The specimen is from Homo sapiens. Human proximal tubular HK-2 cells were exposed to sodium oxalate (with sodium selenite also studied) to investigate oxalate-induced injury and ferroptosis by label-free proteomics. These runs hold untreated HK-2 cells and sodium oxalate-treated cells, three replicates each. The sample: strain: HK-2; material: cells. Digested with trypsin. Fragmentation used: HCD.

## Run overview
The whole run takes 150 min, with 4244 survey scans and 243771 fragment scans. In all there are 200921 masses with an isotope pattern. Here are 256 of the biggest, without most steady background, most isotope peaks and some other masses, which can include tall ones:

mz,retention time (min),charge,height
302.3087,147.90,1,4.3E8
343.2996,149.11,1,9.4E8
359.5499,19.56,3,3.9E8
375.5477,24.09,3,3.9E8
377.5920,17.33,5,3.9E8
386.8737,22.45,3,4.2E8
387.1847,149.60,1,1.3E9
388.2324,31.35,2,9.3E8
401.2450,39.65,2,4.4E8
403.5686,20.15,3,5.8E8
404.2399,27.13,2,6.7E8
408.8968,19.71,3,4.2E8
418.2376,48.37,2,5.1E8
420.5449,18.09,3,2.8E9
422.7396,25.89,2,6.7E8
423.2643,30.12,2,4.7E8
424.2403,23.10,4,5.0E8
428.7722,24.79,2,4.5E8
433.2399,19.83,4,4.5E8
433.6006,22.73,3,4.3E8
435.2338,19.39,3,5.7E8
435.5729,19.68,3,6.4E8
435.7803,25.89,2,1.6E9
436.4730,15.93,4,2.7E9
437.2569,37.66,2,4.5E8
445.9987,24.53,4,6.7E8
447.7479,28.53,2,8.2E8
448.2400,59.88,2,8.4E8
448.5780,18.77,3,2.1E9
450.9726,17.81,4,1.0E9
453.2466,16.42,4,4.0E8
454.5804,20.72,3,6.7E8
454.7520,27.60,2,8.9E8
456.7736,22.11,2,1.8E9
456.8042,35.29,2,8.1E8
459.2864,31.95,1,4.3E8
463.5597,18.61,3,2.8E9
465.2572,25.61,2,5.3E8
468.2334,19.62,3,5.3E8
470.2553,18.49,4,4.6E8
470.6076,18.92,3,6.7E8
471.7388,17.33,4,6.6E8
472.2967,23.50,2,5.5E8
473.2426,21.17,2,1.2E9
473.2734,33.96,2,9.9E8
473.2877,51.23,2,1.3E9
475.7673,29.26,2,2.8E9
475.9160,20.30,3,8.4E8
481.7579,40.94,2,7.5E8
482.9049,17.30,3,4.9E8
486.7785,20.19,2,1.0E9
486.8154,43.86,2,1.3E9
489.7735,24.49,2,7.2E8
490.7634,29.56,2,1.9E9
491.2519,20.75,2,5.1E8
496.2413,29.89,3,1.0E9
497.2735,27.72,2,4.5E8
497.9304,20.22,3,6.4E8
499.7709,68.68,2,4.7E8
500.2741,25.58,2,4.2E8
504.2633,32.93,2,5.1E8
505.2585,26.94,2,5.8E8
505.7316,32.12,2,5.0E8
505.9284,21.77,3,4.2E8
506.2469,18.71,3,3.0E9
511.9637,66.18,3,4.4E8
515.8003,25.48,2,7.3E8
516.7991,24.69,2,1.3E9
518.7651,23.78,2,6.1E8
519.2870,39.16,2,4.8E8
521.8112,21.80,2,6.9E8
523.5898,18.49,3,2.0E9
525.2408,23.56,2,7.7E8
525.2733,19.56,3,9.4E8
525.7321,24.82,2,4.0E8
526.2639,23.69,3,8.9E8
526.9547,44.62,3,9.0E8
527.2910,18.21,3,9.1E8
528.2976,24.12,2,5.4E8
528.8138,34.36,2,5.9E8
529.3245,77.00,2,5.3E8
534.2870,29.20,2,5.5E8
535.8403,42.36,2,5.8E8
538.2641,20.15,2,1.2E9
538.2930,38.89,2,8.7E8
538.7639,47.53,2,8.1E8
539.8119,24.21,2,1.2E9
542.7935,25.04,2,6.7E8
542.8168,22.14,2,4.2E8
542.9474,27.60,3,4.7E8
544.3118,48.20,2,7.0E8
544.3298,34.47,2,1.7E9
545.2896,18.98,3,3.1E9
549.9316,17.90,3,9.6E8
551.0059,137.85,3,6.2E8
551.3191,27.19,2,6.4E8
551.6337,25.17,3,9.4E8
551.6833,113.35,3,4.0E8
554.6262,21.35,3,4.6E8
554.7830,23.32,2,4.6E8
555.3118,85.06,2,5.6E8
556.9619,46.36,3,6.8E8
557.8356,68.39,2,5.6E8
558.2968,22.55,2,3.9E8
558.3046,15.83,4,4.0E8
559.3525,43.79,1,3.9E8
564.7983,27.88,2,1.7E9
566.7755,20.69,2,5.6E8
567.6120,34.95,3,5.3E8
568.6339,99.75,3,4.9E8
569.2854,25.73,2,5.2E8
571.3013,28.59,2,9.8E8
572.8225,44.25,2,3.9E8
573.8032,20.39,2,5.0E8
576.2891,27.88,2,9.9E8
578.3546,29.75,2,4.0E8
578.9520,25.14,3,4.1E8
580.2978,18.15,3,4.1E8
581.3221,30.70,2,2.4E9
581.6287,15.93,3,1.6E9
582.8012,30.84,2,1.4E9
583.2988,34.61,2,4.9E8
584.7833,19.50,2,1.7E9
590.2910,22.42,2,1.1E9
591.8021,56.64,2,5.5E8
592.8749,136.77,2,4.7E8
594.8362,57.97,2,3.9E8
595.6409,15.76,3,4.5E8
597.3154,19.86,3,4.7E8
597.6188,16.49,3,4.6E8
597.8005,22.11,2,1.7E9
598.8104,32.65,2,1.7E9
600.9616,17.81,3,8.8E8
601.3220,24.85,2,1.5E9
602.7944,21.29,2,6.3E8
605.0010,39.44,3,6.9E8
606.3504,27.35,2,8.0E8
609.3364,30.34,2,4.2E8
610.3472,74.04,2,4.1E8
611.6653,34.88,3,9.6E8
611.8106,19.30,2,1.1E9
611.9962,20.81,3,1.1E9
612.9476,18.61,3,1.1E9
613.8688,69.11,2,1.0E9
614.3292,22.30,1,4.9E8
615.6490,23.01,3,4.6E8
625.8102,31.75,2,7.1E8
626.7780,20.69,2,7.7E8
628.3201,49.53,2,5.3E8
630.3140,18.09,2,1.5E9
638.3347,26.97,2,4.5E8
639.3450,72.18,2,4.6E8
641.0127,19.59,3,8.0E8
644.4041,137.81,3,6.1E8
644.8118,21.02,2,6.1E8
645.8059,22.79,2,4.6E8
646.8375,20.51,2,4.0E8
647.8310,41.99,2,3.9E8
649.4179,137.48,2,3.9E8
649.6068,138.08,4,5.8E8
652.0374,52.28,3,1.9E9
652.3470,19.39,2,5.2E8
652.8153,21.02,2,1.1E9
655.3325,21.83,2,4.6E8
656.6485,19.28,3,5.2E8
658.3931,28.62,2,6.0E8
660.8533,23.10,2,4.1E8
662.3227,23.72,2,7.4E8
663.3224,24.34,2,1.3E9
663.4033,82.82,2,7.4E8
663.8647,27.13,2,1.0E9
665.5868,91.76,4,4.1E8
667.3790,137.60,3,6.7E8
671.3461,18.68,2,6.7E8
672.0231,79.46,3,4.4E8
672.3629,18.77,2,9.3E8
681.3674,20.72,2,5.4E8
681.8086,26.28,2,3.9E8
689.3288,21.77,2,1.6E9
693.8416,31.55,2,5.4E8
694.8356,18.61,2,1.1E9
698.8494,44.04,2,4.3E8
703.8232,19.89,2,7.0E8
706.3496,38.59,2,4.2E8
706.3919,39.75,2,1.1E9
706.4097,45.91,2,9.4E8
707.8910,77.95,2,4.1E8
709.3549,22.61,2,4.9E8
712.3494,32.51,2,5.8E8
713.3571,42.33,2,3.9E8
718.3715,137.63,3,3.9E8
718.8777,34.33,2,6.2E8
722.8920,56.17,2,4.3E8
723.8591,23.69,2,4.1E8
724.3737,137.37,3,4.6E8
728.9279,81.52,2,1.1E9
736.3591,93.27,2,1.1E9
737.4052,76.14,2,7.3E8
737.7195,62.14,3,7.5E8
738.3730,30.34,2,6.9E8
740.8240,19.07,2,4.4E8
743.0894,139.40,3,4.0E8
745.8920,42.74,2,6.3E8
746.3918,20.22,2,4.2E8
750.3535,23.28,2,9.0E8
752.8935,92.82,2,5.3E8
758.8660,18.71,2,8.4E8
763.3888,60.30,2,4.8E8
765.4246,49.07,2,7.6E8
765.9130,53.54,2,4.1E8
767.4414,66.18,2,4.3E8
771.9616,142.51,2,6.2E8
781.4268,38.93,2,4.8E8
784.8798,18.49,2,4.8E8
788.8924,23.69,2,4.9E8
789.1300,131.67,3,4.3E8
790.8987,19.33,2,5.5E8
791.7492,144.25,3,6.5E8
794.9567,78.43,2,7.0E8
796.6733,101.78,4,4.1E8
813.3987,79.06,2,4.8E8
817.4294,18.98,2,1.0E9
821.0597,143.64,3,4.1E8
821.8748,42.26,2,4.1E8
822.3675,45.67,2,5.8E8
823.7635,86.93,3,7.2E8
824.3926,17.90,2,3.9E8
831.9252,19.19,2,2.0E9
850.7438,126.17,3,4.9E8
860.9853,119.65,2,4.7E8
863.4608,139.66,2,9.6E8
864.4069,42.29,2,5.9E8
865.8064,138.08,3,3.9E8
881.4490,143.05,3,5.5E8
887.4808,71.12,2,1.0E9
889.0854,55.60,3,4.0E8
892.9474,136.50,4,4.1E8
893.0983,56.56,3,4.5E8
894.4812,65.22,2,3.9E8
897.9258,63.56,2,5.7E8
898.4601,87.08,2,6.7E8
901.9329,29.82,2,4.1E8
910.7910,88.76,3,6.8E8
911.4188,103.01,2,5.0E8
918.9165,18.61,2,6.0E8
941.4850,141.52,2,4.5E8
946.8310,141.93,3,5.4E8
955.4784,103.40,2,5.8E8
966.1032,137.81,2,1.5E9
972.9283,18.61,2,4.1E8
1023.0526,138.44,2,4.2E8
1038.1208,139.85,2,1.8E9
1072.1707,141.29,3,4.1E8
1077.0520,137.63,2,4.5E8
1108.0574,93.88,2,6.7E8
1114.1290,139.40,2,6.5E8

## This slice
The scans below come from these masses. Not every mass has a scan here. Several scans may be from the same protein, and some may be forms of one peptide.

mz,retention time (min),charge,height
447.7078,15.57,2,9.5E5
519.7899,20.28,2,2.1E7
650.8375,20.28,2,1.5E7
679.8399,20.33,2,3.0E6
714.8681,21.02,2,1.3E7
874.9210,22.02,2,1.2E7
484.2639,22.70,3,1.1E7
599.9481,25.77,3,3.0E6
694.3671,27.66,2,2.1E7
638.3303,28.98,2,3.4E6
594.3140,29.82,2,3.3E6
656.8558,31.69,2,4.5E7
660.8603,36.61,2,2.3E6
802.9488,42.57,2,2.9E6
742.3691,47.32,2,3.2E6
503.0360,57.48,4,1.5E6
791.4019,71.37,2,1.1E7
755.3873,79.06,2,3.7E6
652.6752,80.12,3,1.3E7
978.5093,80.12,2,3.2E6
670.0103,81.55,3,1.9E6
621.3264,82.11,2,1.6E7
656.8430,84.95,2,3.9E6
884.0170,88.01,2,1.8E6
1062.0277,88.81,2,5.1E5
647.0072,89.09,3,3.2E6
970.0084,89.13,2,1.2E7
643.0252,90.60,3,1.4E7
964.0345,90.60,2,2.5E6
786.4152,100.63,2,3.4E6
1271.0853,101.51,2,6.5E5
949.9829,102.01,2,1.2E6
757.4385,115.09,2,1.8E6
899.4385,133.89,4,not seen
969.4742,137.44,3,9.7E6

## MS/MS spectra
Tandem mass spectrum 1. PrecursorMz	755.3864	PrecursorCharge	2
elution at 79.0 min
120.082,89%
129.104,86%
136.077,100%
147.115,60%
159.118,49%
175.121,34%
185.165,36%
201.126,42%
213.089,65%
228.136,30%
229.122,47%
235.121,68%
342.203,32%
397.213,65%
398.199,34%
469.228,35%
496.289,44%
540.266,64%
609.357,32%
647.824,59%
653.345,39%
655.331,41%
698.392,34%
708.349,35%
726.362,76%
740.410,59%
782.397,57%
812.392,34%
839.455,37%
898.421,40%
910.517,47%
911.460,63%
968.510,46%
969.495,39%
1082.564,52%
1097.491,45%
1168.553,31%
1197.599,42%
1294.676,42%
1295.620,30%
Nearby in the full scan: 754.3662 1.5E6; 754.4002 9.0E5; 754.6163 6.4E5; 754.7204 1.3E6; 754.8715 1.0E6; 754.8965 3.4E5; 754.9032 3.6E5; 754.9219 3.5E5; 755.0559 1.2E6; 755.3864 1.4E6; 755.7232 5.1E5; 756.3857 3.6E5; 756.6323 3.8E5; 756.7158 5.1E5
Putative peptide: DLLAWVEENQHR (toss-up)
Source protein: Plectin (PLEC, Q15149), if the peptide is right
Peak assignments:
175.121	y1
201.126	a2
229.122	b2
342.203	b3
540.266	y8-H2O++
698.392	b6
1097.491	y8
1168.553	y9

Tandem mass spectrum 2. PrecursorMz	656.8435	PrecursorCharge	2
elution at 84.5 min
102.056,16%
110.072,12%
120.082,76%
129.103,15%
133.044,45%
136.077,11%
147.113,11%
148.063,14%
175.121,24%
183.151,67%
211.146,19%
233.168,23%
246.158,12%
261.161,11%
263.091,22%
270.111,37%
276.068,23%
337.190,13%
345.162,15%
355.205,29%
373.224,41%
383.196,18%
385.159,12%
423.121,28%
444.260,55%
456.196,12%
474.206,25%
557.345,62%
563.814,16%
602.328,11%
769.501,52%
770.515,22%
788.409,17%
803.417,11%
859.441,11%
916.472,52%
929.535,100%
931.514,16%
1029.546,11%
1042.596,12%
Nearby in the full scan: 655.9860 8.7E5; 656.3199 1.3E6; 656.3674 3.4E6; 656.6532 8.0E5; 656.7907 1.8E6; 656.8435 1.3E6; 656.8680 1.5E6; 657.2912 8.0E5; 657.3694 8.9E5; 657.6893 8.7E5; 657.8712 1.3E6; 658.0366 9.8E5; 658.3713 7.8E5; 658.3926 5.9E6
Putative peptide: ADPLGAWLQDAR (very likely)
Source protein: Plectin (PLEC, Q15149)
Peak assignments:
175.121	y1
246.158	y2
563.814	y10++
602.328	y5
788.409	y6
859.441	y7
916.472	y8
1029.546	y9

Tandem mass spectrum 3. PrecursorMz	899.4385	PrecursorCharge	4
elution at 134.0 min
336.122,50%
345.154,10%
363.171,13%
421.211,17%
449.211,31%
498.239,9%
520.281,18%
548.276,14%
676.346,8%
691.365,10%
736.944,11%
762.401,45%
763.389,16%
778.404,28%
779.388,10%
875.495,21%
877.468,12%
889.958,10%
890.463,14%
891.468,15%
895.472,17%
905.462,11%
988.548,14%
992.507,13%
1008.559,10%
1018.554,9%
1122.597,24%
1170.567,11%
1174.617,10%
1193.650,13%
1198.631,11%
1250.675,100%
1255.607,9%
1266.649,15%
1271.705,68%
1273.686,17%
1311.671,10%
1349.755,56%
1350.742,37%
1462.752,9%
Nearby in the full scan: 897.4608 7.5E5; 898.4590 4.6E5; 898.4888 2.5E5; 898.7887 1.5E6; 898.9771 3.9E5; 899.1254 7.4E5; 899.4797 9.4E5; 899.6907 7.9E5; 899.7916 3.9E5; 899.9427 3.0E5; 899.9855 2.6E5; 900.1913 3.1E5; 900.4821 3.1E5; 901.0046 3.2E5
Putative peptide: GLIDHQTYLELSEQEC[Carbamidomethyl]EWEEITISSSDGVVK (toss-up)
Source protein: Plectin (PLEC, Q15149), if the peptide is right
Peak assignments:
691.365	y7
778.404	y8
891.468	y9
992.507	y10
1170.567	b10
1266.649	b11-NH3

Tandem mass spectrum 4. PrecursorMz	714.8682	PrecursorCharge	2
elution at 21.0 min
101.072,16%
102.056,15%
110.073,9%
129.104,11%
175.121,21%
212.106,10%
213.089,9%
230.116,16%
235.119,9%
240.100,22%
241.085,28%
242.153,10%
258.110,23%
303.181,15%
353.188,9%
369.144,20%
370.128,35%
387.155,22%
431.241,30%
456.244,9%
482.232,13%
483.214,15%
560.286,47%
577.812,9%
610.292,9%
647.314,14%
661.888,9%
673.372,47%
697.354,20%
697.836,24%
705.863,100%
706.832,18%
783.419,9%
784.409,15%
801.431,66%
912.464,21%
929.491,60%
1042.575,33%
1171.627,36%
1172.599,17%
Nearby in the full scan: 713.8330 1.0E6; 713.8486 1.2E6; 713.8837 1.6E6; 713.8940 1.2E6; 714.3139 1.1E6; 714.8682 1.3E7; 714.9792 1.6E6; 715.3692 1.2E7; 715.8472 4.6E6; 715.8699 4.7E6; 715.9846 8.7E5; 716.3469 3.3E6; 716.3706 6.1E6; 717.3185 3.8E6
Putative peptide: QEELQQLEQQR (near certain)
Source protein: Plectin (PLEC, Q15149)
Peak assignments:
101.072	a1
102.056	imm E
175.121	y1
230.116	a2
240.100	b2-H2O
241.085	b2-NH3
242.153	internal LQ
258.110	b2
303.181	y2
369.144	b3-H2O
370.128	b3-NH3
387.155	b3
431.241	y3
456.244	y7-H2O++
482.232	b4-H2O
483.214	b4-NH3
560.286	y4
610.292	b5-H2O
673.372	y5
705.863	prec-H2O++
783.419	y6-H2O
784.409	y6-NH3
801.431	y6
912.464	y7-NH3
929.491	y7
1042.575	y8
1171.627	y9

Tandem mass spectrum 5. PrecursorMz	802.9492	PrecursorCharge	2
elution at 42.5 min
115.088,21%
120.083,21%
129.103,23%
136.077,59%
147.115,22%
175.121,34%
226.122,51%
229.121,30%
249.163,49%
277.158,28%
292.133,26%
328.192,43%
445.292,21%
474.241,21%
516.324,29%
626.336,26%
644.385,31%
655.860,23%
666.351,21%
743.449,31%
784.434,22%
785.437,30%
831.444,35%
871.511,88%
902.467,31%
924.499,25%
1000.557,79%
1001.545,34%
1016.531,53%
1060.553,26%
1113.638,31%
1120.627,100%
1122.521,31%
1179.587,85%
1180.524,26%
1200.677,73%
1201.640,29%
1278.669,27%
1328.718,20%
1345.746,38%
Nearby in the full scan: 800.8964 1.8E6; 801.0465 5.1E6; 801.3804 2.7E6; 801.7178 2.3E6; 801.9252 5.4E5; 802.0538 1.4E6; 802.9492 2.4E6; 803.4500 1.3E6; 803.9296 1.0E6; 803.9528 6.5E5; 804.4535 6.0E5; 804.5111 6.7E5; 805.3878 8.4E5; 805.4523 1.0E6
Putative peptide: IYQSLEGAVQAGQLK (near certain)
Source protein: Plectin (PLEC, Q15149)
Peak assignments:
129.103	y1-H2O
136.077	imm Y
147.115	y1
249.163	a2
277.158	b2
474.241	b4-H2O
516.324	y5
644.385	y6
655.860	y13-H2O++
743.449	y7
871.511	y9
1000.557	y10
1113.638	y11
1200.677	y12
1328.718	y13

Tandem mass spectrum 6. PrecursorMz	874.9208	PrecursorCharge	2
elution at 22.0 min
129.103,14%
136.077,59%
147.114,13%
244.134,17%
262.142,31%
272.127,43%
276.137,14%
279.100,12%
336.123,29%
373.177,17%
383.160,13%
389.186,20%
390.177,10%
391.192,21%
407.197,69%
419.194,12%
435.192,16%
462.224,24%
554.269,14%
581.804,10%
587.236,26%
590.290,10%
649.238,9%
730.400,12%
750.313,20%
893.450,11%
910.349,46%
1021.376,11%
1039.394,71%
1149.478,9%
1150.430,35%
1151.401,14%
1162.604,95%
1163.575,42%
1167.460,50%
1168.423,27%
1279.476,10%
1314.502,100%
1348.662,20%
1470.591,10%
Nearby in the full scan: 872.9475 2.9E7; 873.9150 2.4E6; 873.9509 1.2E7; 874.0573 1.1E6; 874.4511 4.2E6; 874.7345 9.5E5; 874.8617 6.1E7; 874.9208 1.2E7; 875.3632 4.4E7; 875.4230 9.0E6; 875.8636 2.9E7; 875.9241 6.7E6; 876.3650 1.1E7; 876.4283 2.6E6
Putative peptide: DPSTGEPATYGELQQR (toss-up)
Source protein: Plectin (PLEC, Q15149), if the peptide is right
Peak assignments:
136.077	imm Y
272.127	a3
383.160	b4-H2O
581.804	y10++
587.236	b6
730.400	y6
893.450	y7
1162.604	y10
1348.662	y12

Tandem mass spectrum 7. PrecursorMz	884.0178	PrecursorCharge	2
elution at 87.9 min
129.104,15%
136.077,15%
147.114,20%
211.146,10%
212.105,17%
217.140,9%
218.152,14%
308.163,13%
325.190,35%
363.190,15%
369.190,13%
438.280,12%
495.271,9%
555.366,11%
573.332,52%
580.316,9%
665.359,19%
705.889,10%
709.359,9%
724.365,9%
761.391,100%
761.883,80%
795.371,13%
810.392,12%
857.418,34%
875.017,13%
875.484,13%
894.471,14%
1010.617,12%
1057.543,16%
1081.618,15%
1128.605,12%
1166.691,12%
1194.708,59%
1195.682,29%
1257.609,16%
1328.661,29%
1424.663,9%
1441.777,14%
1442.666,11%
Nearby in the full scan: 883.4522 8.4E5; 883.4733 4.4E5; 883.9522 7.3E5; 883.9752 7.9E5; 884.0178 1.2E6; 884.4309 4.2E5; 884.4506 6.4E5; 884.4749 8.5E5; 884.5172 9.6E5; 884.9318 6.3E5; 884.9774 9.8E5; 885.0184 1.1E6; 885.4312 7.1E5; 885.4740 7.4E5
Putative peptide: RPDQLTGLSLLPLSEK (likely)
Source protein: Plectin (PLEC, Q15149), if the peptide is right
Peak assignments:
129.104	y1-H2O
147.114	y1
363.190	y3
369.190	b3
573.332	y5
875.017	prec-H2O++
875.484	prec-NH3++
1081.618	b10
1194.708	b11

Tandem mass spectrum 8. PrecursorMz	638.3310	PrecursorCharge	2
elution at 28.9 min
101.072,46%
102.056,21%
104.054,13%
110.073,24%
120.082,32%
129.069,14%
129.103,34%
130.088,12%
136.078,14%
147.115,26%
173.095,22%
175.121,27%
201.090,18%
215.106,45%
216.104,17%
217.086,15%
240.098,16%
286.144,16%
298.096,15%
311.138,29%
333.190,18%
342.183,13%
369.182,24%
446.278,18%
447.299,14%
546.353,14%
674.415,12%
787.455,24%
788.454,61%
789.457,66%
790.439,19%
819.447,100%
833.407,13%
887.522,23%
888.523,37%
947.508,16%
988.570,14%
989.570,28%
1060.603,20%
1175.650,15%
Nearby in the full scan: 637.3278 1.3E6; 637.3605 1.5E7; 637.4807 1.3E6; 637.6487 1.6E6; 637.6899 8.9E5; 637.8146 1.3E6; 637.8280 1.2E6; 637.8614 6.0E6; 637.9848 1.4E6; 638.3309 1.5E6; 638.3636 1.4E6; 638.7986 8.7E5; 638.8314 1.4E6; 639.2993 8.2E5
Putative peptide: EAQQPTFDALR (toss-up)
Source protein: Plectin (PLEC, Q15149), if the peptide is right
Peak assignments:
101.072	imm Q
102.056	a1
120.082	imm F
173.095	a2
175.121	y1
201.090	b2
311.138	b3-H2O
819.447	y7
947.508	y8

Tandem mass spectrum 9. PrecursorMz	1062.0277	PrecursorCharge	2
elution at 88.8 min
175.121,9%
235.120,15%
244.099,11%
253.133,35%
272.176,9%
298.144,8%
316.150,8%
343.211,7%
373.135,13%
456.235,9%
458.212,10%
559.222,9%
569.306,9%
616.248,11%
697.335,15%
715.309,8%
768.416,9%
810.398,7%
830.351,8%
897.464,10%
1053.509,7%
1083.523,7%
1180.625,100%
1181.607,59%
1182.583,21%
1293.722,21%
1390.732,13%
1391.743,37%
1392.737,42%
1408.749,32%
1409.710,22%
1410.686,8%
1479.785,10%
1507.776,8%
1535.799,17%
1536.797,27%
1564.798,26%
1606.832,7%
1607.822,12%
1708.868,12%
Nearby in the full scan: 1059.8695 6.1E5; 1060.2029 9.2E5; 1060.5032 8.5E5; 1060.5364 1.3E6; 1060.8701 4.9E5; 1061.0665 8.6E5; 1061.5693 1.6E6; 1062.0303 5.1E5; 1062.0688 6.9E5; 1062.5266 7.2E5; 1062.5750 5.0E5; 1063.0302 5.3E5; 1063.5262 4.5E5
Putative peptide: DGAEWGVDLPSVEAQLGSHR (near certain)
Source protein: Plectin (PLEC, Q15149)
Peak assignments:
175.121	y1
244.099	b3
298.144	internal SVE-H2O
316.150	internal SVE
373.135	b4
456.235	y4
559.222	b5
569.306	y5
616.248	b6
715.309	b7
768.416	y7
830.351	b8
897.464	y8
1053.509	prec-NH3++
1180.625	y11
1293.722	y12
1390.732	y13-H2O
1408.749	y13
1507.776	y14
1564.798	y15

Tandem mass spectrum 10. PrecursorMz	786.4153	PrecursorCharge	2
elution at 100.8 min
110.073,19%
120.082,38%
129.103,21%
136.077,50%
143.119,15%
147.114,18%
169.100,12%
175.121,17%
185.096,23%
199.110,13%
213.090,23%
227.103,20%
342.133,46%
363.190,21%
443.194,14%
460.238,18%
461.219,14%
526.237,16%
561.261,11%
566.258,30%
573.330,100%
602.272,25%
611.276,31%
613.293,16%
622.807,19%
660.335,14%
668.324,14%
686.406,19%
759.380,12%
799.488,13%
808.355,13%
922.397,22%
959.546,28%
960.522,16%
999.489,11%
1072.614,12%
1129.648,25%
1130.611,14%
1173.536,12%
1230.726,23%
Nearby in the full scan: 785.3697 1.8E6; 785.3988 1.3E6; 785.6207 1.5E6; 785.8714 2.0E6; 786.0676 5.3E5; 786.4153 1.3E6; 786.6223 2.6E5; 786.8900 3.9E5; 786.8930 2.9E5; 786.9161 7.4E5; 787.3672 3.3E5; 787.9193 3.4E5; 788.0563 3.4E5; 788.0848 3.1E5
Putative peptide: DPETGLC[Carbamidomethyl]LLPLTDK (near certain)
Source protein: Plectin (PLEC, Q15149)
Peak assignments:
129.103	y1-H2O
147.114	y1
185.096	a2
213.090	b2
342.133	b3
363.190	y3
573.330	y5
613.293	b6
686.406	y6
799.488	y7
959.546	y8
999.489	b9
1072.614	y9
1129.648	y10

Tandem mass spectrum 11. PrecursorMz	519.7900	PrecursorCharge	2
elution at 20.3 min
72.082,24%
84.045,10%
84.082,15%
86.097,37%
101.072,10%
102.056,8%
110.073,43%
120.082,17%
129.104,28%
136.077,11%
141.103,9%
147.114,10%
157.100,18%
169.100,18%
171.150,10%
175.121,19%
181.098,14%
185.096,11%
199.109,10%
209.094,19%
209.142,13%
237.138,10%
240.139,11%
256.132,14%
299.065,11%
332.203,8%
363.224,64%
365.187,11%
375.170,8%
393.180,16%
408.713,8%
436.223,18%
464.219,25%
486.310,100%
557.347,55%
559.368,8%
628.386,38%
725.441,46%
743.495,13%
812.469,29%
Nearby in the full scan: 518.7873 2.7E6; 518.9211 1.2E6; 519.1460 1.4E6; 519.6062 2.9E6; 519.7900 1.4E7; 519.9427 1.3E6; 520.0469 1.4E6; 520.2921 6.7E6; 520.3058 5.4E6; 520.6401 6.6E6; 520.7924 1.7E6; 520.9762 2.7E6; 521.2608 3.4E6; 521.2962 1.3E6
Putative peptide: EPSPAAPTLR (near certain)
Source protein: Plectin (PLEC, Q15149)
Peak assignments:
84.045	imm E-H2O
86.097	imm L/I
102.056	a1
141.103	internal PA-CO
157.100	internal PS-CO
169.100	internal PA
175.121	y1
185.096	internal PS
199.109	a2
209.094	b2-H2O
240.139	internal PAA
256.132	internal SPA
363.224	y7++
393.180	b4-H2O
464.219	b5-H2O
486.310	y4
557.347	y5
628.386	y6
725.441	y7
812.469	y8

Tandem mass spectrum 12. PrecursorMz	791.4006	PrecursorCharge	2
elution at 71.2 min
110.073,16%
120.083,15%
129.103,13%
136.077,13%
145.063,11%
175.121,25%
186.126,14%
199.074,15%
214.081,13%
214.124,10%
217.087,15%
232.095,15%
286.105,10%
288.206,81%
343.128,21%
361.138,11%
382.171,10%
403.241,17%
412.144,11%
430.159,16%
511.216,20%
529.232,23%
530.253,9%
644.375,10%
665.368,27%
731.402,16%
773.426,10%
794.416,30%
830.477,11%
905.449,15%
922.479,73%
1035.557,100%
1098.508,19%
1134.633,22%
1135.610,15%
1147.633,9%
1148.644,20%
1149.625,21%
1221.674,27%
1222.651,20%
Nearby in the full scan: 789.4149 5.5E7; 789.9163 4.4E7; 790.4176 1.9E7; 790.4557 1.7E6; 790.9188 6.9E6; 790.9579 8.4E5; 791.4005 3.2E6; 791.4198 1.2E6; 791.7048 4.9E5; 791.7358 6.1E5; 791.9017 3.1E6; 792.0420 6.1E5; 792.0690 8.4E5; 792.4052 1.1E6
Putative peptide: SGSESVIQEYVDLR (near certain)
Source protein: Plectin (PLEC, Q15149)
Peak assignments:
136.077	imm Y
145.063	b2
175.121	y1
214.081	b3-H2O
232.095	b3
288.206	y2
343.128	b4-H2O
361.138	b4
430.159	b5-H2O
529.232	b6-H2O
665.368	y5
794.416	y6
905.449	y7-NH3
922.479	y7
1035.557	y8
1134.633	y9
1221.674	y10

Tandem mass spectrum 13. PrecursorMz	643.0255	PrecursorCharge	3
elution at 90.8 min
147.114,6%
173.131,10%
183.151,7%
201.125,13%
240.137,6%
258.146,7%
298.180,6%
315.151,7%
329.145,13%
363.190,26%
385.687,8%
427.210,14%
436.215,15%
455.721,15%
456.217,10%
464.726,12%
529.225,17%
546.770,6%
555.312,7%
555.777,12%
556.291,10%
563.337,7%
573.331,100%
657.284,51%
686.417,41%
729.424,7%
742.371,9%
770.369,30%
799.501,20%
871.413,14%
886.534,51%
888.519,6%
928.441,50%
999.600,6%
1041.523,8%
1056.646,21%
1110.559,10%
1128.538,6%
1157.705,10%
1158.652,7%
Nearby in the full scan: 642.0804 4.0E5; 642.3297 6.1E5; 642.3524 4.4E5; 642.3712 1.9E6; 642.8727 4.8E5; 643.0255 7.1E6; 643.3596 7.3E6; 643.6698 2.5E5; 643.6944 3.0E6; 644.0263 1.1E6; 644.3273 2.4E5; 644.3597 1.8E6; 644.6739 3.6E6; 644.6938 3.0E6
Putative peptide: C[Carbamidomethyl]RPDQLTGLSLLPLSEK (near certain)
Source protein: Plectin (PLEC, Q15149)
Peak assignments:
147.114	y1
173.131	internal LS-CO
201.125	internal LS
258.146	y2-H2O
298.180	internal PLS
329.145	b5++
363.190	y3
385.687	b6++
427.210	b7-H2O++
436.215	b7++
455.721	b8-H2O++
456.217	b8-NH3++
464.726	b8++
529.225	b4
555.312	y5-H2O
555.777	b10-H2O++
573.331	y5
657.284	b5
686.417	y6
742.371	a6
770.369	b6
799.501	y7
871.413	b7
886.534	y8
928.441	b8
1041.523	b9
1056.646	y10
1110.559	b10-H2O
1157.705	y11

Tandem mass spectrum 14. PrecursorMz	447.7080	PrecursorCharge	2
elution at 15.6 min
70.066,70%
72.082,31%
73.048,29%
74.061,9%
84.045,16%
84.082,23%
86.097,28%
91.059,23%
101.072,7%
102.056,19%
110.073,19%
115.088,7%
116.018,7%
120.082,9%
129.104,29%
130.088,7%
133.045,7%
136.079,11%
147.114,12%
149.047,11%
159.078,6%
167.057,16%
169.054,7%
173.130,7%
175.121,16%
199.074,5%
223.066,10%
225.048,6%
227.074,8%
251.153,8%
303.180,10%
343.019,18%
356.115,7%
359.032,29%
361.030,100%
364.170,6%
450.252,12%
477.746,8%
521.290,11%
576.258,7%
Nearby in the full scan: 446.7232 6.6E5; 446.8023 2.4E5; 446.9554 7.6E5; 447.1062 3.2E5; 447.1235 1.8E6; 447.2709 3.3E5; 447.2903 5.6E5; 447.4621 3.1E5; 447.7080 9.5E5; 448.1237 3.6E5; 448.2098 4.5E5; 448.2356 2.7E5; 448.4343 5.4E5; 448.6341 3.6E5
Putative peptide: EDEAFQR (likely)
Source protein: Plectin (PLEC, Q15149), if the peptide is right
Peak assignments:
84.045	imm E-H2O
101.072	imm Q
102.056	a1
120.082	imm F
175.121	y1
303.180	y2
356.115	b3-H2O
450.252	y3
521.290	y4

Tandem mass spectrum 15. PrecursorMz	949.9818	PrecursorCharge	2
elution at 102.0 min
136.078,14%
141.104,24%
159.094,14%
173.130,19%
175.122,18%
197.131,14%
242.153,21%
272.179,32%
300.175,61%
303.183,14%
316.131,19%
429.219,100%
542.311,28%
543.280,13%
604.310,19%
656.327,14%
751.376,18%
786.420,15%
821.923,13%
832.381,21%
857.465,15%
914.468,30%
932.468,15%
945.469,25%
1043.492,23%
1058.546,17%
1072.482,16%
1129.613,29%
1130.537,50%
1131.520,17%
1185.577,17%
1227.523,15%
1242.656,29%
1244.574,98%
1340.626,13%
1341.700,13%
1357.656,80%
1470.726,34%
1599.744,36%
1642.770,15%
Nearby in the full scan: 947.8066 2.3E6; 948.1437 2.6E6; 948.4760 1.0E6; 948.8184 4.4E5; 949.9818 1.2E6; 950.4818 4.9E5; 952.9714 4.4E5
Putative peptide: IWEIINSEYFTAEQR (near certain)
Source protein: Plectin (PLEC, Q15149)
Peak assignments:
136.078	imm Y
159.094	imm W
175.122	y1
272.179	a2
300.175	b2
303.183	y2
316.131	internal WE
429.219	b3
542.311	b4
604.310	y5
751.376	y6
1043.492	y8
1130.537	y9
1227.523	y10-NH3
1244.574	y10
1340.626	y11-NH3
1357.656	y11
1470.726	y12

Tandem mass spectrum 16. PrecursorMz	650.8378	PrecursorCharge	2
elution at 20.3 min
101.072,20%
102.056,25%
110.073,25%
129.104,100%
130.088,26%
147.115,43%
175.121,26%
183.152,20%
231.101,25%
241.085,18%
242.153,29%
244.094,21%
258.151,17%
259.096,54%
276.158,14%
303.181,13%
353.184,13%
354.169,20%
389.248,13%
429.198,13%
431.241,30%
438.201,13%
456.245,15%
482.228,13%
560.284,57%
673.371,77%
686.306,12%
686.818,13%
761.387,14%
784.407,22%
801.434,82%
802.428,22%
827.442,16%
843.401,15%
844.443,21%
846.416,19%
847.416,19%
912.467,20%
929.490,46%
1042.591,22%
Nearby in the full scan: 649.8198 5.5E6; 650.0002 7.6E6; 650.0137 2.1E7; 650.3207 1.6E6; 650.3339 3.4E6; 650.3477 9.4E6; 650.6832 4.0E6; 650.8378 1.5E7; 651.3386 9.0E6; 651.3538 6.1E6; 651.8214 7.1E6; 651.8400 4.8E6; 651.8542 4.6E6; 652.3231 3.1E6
Compared with scan 4, this peptide measures about 128.06 Da lighter. Shared peaks include scan 4's y1, y2, y3, y4, y5, y6 and y7. Shifted by that mass: that scan's b3 to 259.096 (b2 here).
Putative peptide: EELQQLEQQR (near certain)
Source protein: Plectin (PLEC, Q15149)
Peak assignments:
101.072	imm Q
102.056	a1
175.121	y1
231.101	a2
241.085	b2-H2O
242.153	internal LQ
259.096	b2
303.181	y2
354.169	b3-H2O
431.241	y3
456.245	y7-H2O++
482.228	b4-H2O
560.284	y4
673.371	y5
784.407	y6-NH3
801.434	y6
912.467	y7-NH3
929.490	y7

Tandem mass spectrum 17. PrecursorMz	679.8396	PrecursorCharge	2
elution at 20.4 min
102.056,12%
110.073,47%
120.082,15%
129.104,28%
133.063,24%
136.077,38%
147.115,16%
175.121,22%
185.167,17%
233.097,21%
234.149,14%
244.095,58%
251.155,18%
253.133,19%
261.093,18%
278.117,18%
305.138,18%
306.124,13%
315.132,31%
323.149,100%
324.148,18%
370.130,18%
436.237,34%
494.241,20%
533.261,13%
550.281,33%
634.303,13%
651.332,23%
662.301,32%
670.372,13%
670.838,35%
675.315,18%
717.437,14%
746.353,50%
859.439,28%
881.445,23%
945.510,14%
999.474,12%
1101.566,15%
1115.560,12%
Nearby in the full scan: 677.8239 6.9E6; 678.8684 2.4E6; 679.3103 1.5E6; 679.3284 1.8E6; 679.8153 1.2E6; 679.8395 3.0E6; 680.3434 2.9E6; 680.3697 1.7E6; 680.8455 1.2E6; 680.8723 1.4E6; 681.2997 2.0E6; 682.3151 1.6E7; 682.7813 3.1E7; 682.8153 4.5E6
Putative peptide: QEELLAEENQR (near certain)
Source protein: Plectin (PLEC, Q15149)
Peak assignments:
102.056	imm E
175.121	y1
370.130	b3-NH3
670.838	prec-H2O++
675.315	y5
746.353	y6
859.439	y7
1101.566	y9

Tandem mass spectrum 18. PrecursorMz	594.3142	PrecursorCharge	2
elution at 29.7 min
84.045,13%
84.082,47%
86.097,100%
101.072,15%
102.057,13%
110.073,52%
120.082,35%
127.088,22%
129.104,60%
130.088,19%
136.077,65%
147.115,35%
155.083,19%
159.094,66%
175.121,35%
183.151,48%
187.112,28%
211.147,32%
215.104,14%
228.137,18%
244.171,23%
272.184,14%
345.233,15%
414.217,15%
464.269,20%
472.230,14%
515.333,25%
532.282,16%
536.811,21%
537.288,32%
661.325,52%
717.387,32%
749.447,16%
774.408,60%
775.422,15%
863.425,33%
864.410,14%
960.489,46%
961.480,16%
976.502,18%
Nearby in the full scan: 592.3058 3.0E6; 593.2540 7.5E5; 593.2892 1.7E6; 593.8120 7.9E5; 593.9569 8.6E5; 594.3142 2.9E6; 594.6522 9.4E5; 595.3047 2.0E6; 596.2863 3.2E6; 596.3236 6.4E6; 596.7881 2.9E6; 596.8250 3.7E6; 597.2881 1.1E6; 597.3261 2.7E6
Putative peptide: AGVWLEEAGQK (near certain)
Source protein: Plectin (PLEC, Q15149)
Peak assignments:
84.045	imm E-H2O
84.082	imm K-NH3
86.097	imm L/I
101.072	a2
102.057	imm E
129.104	y1-H2O
130.088	y1-NH3
147.115	y1
159.094	imm W
228.137	b3
414.217	b4
472.230	y8-NH3++
532.282	y5
661.325	y6
774.408	y7
960.489	y8

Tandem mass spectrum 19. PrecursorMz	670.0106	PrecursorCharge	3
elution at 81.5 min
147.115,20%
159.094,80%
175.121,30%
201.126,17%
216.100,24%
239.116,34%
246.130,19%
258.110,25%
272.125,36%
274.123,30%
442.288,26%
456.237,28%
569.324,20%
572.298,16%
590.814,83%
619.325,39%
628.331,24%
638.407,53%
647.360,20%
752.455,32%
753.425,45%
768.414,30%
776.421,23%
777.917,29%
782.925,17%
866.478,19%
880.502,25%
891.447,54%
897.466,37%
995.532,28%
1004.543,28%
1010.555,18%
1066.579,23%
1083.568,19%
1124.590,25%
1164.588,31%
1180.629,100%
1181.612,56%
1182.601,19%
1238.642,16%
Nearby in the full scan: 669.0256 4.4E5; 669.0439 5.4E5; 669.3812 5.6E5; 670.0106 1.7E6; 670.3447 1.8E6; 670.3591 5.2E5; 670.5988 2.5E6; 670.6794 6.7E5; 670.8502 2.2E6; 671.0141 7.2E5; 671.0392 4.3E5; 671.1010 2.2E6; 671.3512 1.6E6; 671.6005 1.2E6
Compared with scan 9, this peptide measures about 115.03 Da lighter. The peaks in common include scan 9's y1, y4, y7, y8 and y11. Moved by the same mass: scan 9's b4 to 258.110 (b3 here).
Putative peptide: GAEWGVDLPSVEAQLGSHR (near certain)
Source protein: Plectin (PLEC, Q15149)
Peak assignments:
159.094	imm W
175.121	y1
258.110	b3
272.125	internal GVD
456.237	y4
569.324	y5
590.814	y11++
647.360	y12++
768.414	y7
782.925	y15++
897.466	y8
1083.568	y10
1180.629	y11

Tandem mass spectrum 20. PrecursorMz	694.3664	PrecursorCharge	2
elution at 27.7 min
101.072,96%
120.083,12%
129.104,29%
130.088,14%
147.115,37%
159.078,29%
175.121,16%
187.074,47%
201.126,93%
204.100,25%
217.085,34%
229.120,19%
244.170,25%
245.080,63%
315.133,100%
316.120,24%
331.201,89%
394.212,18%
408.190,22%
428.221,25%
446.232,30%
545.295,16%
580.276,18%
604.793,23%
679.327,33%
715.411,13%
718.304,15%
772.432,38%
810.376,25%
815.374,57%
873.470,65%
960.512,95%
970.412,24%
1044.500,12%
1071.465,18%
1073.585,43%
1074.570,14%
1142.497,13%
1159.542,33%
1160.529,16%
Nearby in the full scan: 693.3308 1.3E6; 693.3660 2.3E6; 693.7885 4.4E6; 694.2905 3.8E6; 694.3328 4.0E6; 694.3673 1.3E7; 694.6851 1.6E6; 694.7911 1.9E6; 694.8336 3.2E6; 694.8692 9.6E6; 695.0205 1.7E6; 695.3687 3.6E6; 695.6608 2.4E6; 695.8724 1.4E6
Putative peptide: DAQLSTGGIVDPSK (near certain)
Source protein: Plectin (PLEC, Q15149)
Peak assignments:
101.072	imm Q
129.104	y1-H2O
130.088	y1-NH3
147.115	y1
159.078	a2
187.074	b2
201.126	internal LS
315.133	b3
331.201	y3
428.221	b4
446.232	y4
545.295	y5
715.411	y7
772.432	y8
873.470	y9
960.512	y10
1073.585	y11

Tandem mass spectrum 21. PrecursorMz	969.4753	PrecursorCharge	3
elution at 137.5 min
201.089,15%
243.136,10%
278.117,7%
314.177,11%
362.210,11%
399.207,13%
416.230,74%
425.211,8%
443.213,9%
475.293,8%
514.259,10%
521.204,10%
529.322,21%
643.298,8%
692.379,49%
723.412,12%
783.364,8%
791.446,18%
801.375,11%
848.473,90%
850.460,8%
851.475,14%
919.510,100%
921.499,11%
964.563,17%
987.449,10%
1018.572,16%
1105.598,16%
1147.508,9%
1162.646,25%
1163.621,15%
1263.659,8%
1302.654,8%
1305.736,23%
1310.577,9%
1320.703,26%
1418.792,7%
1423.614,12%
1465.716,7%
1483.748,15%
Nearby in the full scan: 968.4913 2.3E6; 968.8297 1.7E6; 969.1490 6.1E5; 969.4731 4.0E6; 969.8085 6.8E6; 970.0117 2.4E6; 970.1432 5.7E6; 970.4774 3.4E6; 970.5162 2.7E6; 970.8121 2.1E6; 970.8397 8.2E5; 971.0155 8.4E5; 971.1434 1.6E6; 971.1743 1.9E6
Putative peptide: EALEAESAWC[Carbamidomethyl]YLYGTGSVAGVYLPGSR (near certain)
Source protein: Plectin (PLEC, Q15149)
Peak assignments:
201.089	b2
243.136	internal LE
314.177	b3
399.207	y4-NH3
416.230	y4
425.211	b4-H2O
443.213	b4
514.259	b5
529.322	y5
643.298	b6
692.379	y6
783.364	b8-H2O
791.446	y7
801.375	b8
848.473	y8
919.510	y9
987.449	b9
1018.572	y10
1105.598	y11
1162.646	y12
1263.659	y13
1320.703	y14
1423.614	b12
1483.748	y15

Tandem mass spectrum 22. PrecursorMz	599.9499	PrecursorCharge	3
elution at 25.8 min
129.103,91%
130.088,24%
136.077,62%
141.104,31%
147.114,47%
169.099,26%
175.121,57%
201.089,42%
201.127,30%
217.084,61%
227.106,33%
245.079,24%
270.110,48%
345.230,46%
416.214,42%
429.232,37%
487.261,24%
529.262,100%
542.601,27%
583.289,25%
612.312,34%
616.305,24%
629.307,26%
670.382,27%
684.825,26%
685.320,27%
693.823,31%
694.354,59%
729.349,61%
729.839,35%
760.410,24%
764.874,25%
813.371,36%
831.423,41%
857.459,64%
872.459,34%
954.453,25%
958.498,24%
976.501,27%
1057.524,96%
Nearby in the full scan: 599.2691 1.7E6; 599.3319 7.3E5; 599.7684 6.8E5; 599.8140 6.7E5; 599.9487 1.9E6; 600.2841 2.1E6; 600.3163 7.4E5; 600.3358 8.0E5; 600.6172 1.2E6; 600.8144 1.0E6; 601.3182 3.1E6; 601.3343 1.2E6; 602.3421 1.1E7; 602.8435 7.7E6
Putative peptide: DGPAAEAEPEHSFDGLR (near certain)
Source protein: Plectin (PLEC, Q15149)
Peak assignments:
141.104	internal PA-CO
169.099	internal PA
175.121	y1
201.089	internal AE
227.106	internal EP
270.110	b3
345.230	y3
416.214	y7++
529.262	y9++
629.307	y11++
684.825	y12-H2O++
685.320	y12-NH3++
693.823	y12++
694.354	y6
729.349	y13++
764.874	y14++
813.371	y15++
831.423	y7
1057.524	y9

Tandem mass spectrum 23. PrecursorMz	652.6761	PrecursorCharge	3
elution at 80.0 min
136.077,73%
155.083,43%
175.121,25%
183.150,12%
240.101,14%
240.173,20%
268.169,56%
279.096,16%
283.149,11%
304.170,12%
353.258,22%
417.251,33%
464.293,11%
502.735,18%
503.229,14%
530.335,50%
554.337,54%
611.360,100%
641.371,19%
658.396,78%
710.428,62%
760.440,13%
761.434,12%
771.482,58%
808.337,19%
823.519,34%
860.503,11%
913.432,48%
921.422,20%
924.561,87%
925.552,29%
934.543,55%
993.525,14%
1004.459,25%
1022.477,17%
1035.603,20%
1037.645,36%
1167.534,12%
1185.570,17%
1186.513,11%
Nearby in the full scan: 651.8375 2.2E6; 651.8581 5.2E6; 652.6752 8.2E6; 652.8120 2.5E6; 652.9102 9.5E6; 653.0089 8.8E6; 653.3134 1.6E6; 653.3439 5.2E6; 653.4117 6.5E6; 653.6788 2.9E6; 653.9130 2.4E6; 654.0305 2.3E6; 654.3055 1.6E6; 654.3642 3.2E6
Putative peptide: DPNTHENLTYLQLLER (near certain)
Source protein: Plectin (PLEC, Q15149) (or a close relative)
Peak assignments:
136.077	imm Y
175.121	y1
304.170	y2
417.251	y3
502.735	b9-H2O++
503.229	b9-NH3++
530.335	y4
641.371	y5-NH3
658.396	y5
771.482	y6
808.337	b7
921.422	b8
934.543	y7
1004.459	b9-H2O
1022.477	b9
1035.603	y8
1167.534	b10-H2O

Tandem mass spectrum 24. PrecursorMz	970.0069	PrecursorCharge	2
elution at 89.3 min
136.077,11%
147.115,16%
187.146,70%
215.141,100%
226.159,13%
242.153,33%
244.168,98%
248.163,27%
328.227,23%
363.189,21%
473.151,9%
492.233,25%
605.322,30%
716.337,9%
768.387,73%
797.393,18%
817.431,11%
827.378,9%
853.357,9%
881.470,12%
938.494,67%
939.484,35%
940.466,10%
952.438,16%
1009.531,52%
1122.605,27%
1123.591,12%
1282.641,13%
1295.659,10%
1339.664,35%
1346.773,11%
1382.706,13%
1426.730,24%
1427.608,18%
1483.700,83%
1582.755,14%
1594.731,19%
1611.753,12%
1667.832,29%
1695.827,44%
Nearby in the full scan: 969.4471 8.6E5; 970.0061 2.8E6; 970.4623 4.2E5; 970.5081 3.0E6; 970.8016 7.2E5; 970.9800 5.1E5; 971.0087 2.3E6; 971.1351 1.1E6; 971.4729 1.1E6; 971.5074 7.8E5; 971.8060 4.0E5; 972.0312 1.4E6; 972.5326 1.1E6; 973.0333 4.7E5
Putative peptide: TLLQGSGC[Carbamidomethyl]LAGIYLEDTK (near certain)
Source protein: Plectin (PLEC, Q15149)
Peak assignments:
136.077	imm Y
147.115	y1
187.146	a2
215.141	b2
242.153	internal LQ
248.163	y2
328.227	b3
363.189	y3
492.233	y4
605.322	y5
768.387	y6
797.393	y15-H2O++
881.470	y7
938.494	y8
1009.531	y9
1122.605	y10
1282.641	y11
1339.664	y12
1594.731	y15-NH3

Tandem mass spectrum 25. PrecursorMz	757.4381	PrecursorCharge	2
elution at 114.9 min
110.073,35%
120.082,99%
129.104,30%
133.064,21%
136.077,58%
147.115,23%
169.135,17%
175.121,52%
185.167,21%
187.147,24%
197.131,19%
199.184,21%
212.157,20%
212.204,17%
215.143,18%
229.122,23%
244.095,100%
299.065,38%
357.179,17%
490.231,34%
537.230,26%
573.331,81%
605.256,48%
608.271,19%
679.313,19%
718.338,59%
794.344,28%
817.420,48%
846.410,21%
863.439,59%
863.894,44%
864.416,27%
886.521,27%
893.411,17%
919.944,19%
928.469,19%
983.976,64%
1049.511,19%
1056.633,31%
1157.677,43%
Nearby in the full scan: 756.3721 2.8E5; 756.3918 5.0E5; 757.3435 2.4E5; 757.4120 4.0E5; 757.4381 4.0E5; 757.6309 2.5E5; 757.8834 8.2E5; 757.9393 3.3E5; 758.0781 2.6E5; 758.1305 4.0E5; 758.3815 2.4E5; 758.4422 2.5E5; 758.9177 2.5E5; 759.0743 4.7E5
Against scan 13, this peptide measures about 413.19 Da lighter. Recurring here: scan 13's y1, y5, y8 and y10. Shifted by that mass: scan 13's b5 to 244.095 (b2 here), b6 to 357.179 (b3 here).
Putative peptide: DQLTGLSLLPLSEK (very likely)
Source protein: Plectin (PLEC, Q15149)
Peak assignments:
129.104	y1-H2O
147.115	y1
244.095	b2
357.179	b3
573.331	y5
886.521	y8
1056.633	y10
1157.677	y11

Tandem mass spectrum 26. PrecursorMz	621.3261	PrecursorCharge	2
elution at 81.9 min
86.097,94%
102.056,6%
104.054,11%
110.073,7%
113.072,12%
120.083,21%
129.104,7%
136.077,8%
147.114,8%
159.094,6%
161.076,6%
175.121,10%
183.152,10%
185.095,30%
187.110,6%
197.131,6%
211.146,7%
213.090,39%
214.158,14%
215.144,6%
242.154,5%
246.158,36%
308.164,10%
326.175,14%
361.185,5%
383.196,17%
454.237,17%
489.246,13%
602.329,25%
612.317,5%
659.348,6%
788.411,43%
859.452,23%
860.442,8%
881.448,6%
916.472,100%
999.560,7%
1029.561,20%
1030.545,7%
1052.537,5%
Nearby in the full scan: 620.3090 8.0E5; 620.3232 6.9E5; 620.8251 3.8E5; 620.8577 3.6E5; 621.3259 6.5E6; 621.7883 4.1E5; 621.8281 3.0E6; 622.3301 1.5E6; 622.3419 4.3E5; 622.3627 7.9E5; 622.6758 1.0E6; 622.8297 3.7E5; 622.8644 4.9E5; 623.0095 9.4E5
Compared with scan 2, the neutral mass is about 71.03 Da lighter. Recurring here: scan 2's y1, y2, y5, y6, y7, y8 and y9.
Putative peptide: DPLGAWLQDAR (near certain)
Source protein: Plectin (PLEC, Q15149)
Peak assignments:
86.097	imm L/I
159.094	imm W
175.121	y1
183.152	internal PL-CO
185.095	a2
211.146	internal PL
213.090	b2
214.158	internal LQ-CO
242.154	internal LQ
246.158	y2
308.164	b3-H2O
326.175	b3
361.185	y3
383.196	b4
454.237	b5
489.246	y4
602.329	y5
612.317	prec-H2O++
788.411	y6
859.452	y7
881.448	b8
916.472	y8
1029.561	y9

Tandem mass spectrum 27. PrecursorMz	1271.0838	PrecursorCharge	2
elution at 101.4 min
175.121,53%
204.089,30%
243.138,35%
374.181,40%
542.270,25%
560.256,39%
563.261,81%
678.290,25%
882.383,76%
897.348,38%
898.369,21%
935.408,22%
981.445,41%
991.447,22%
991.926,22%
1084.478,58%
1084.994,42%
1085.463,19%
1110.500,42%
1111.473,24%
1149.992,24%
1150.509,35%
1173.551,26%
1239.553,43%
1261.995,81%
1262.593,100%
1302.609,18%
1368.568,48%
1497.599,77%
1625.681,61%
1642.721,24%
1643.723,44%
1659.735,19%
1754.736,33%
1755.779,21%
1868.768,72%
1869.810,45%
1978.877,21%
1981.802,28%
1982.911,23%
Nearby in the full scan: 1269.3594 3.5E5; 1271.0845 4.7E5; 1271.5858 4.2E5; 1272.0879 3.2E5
Putative peptide: ELMWLNEKEEEEVGFDWSDR (near certain)
Source protein: Plectin (PLEC, Q15149)
Peak assignments:
175.121	y1
243.138	b2
374.181	b3
560.256	b4
563.261	y4
678.290	y5
882.383	y7
981.445	y8
991.447	y16++
1084.478	y17++
1110.500	y9
1149.992	y18++
1173.551	b9
1302.609	b10
1368.568	y11
1497.599	y12
1625.681	y13
1642.721	b13-NH3
1643.723	b13-NH3 isotope
1659.735	b13
1754.736	y14
1868.768	y15
1978.877	b16

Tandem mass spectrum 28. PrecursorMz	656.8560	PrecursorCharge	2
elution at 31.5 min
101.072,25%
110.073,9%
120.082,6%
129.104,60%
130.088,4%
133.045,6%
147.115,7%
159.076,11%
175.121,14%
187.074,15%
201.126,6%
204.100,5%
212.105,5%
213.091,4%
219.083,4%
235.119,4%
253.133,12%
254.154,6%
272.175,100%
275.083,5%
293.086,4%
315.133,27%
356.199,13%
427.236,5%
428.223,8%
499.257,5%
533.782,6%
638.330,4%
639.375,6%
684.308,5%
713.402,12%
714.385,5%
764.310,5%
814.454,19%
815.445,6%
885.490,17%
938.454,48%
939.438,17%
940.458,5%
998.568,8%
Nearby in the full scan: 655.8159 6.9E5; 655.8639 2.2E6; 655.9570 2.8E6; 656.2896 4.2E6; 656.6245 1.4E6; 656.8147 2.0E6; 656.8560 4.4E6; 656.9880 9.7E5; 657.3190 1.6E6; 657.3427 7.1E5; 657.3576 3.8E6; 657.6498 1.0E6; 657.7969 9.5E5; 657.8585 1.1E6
Putative peptide: DAQLATGGIVDPR (near certain)
Source protein: Plectin (PLEC, Q15149)
Peak assignments:
101.072	imm Q
159.076	a2
175.121	y1
187.074	b2
213.091	internal DP
272.175	y2
315.133	b3
428.223	b4
499.257	b5
713.402	y7
814.454	y8
885.490	y9
998.568	y10

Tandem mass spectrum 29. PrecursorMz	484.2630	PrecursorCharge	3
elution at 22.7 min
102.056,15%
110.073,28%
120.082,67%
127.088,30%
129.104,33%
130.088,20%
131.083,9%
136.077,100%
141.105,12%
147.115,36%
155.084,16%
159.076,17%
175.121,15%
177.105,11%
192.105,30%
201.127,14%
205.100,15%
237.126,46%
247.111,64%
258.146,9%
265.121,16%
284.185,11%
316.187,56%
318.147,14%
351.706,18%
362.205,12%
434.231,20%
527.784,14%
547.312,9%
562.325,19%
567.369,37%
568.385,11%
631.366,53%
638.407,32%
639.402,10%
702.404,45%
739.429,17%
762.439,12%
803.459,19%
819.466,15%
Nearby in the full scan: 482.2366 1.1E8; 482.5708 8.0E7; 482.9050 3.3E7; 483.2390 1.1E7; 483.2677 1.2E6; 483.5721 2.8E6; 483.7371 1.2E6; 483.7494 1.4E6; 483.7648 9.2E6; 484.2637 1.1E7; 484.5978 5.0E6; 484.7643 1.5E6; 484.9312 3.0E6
Putative peptide: GPELHEQLLSAEK (very likely)
Source protein: Plectin (PLEC, Q15149)
Peak assignments:
102.056	imm E
110.073	imm H
127.088	a2
129.104	y1-H2O
130.088	y1-NH3
147.115	y1
155.084	b2
258.146	y2-H2O
434.231	y4
527.784	y9++
547.312	y5

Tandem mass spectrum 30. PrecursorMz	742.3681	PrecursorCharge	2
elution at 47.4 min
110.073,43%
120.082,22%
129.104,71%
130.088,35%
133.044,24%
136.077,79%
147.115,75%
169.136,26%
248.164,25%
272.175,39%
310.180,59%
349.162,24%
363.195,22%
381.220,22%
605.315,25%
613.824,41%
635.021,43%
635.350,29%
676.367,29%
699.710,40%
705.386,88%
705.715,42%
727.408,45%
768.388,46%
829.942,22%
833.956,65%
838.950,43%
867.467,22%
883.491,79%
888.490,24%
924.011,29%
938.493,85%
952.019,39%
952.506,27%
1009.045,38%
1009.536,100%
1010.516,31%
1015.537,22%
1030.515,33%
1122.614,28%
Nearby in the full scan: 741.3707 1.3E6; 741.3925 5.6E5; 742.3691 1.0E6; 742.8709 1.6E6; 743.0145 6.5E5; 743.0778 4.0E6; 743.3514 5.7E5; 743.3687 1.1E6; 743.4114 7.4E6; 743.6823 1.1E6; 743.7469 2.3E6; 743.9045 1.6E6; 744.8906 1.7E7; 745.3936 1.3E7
Compared with scan 24, this peptide measures about 455.28 Da lighter. The peaks in common include that scan's y1, y2, y3, y5, y6, y8, y9 and y10.
Putative peptide: GSGC[Carbamidomethyl]LAGIYLEDTK (near certain)
Source protein: Plectin (PLEC, Q15149)
Peak assignments:
129.104	y1-H2O
130.088	y1-NH3
133.044	imm C(cam)
136.077	imm Y
147.115	y1
248.164	y2
363.195	y3
605.315	y5
768.388	y6
938.493	y8
1009.536	y9
1122.614	y10

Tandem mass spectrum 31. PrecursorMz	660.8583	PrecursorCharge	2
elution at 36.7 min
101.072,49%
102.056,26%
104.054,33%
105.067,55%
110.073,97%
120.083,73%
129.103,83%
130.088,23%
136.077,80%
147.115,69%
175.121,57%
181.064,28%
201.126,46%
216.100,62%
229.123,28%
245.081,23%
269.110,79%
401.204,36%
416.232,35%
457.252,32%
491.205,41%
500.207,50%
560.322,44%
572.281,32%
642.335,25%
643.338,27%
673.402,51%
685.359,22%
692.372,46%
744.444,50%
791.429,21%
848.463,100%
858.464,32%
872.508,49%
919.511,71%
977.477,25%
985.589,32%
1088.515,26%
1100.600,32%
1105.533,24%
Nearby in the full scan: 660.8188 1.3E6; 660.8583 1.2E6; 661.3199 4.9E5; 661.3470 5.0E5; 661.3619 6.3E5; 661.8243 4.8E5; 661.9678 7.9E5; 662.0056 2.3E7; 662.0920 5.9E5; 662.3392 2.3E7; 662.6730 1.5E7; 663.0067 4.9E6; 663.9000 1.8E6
Compared with scan 21, this peptide measures about 1585.70 Da lighter. Recurring here: scan 21's y4, y6, y7, y8 and y9.
Putative peptide: GTGSVAGVYLPGSR (near certain)
Source protein: Plectin (PLEC, Q15149)
Peak assignments:
136.077	imm Y
175.121	y1
216.100	b3
416.232	y4
692.372	y6
791.429	y7
848.463	y8
919.511	y9

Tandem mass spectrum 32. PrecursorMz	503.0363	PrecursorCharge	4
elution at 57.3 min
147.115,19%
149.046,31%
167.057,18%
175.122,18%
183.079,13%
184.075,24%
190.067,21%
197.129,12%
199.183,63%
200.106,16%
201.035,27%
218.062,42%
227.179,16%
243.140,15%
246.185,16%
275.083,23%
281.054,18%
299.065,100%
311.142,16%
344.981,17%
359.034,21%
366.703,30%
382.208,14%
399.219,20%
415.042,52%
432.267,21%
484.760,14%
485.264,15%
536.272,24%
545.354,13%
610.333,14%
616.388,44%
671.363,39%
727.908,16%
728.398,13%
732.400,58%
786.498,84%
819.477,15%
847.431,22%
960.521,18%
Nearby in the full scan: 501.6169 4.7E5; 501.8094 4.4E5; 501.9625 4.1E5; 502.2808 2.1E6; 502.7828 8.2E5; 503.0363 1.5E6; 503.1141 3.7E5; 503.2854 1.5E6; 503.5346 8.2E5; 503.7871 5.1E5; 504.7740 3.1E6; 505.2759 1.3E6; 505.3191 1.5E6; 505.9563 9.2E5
Putative peptide: LLEAQIAT[Dehydrated]GGIIDPVHSHR (long shot)
Source protein: Plectin (PLEC, Q15149) (or a close relative), if the peptide is right
Peak assignments:
175.122	y1
199.183	a2
227.179	b2
366.703	y6++
399.219	y3
536.272	y4
671.363	y13++
727.908	y14++
732.400	y6
847.431	y7
960.521	y8

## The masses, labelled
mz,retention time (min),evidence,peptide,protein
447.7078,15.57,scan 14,EDEAFQR (uncertain),"PLEC, if the peptide is right"
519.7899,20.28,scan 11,EPSPAAPTLR,PLEC
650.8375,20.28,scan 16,EELQQLEQQR,PLEC
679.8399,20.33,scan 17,QEELLAEENQR,PLEC
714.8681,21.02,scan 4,QEELQQLEQQR,PLEC
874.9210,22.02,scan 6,DPSTGEPATYGELQQR (uncertain),"PLEC, if the peptide is right"
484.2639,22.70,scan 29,GPELHEQLLSAEK,PLEC
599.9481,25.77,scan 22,DGPAAEAEPEHSFDGLR,PLEC
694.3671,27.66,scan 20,DAQLSTGGIVDPSK,PLEC
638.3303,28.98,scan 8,EAQQPTFDALR (only a guess),"PLEC, if the peptide is right"
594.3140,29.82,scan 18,AGVWLEEAGQK,PLEC
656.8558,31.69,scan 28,DAQLATGGIVDPR,PLEC
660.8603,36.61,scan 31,GTGSVAGVYLPGSR,PLEC
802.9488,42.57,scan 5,IYQSLEGAVQAGQLK,PLEC
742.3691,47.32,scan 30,GSGC[Carbamidomethyl]LAGIYLEDTK,PLEC
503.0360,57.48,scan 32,LLEAQIAT[Dehydrated]GGIIDPVHSHR (only a guess),"PLEC (or a close relative), if the peptide is right"
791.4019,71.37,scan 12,SGSESVIQEYVDLR,PLEC
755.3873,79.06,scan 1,DLLAWVEENQHR (uncertain),"PLEC, if the peptide is right"
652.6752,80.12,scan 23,DPNTHENLTYLQLLER,PLEC (or a close relative)
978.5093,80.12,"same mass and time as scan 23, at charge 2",DPNTHENLTYLQLLER,PLEC (or a close relative)
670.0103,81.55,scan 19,GAEWGVDLPSVEAQLGSHR,PLEC
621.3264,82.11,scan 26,DPLGAWLQDAR,PLEC
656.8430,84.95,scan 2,ADPLGAWLQDAR,PLEC
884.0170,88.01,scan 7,RPDQLTGLSLLPLSEK (uncertain),"PLEC, if the peptide is right"
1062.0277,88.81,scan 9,DGAEWGVDLPSVEAQLGSHR,PLEC
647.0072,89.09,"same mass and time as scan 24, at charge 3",TLLQGSGC[Carbamidomethyl]LAGIYLEDTK,PLEC
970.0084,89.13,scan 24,TLLQGSGC[Carbamidomethyl]LAGIYLEDTK,PLEC
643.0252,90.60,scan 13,C[Carbamidomethyl]RPDQLTGLSLLPLSEK,PLEC
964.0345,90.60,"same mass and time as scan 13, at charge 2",C[Carbamidomethyl]RPDQLTGLSLLPLSEK,PLEC
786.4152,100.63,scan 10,DPETGLC[Carbamidomethyl]LLPLTDK,PLEC
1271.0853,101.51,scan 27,ELMWLNEKEEEEVGFDWSDR,PLEC
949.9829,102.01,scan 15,IWEIINSEYFTAEQR,PLEC
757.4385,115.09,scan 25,DQLTGLSLLPLSEK,PLEC
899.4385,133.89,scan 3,GLIDHQTYLELSEQEC[Carbamidomethyl]EWEEITISSSDGVVK (uncertain),"PLEC, if the peptide is right"
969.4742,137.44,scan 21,EALEAESAWC[Carbamidomethyl]YLYGTGSVAGVYLPGSR,PLEC

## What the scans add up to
- Scans 2, 4, 5, 9, 10, 11, 12, 13, 15, 16, 17, 18, 19, 20, 21, 22, 23, 24, 25, 26, 27, 28, 29, 30 and 31: 25 peptides of Plectin (PLEC, Q15149). These scans cover residues 479-493, 677-696, 765-784, 1192-1201, 1353-1364, 1444-1457, 2707-2717, 2720-2730, 2771-2787, 2992-3007, 3011-3024, 3061-3075, 3164-3174, 3272-3285, 3336-3352, 3486-3503, 3556-3568, 3812-3838 and 3938-3950 of its 4684 residues. 1 of the peptides could also come from a close relative. Scans 1, 3, 6, 7, 8, 14 and 32 may belong here too.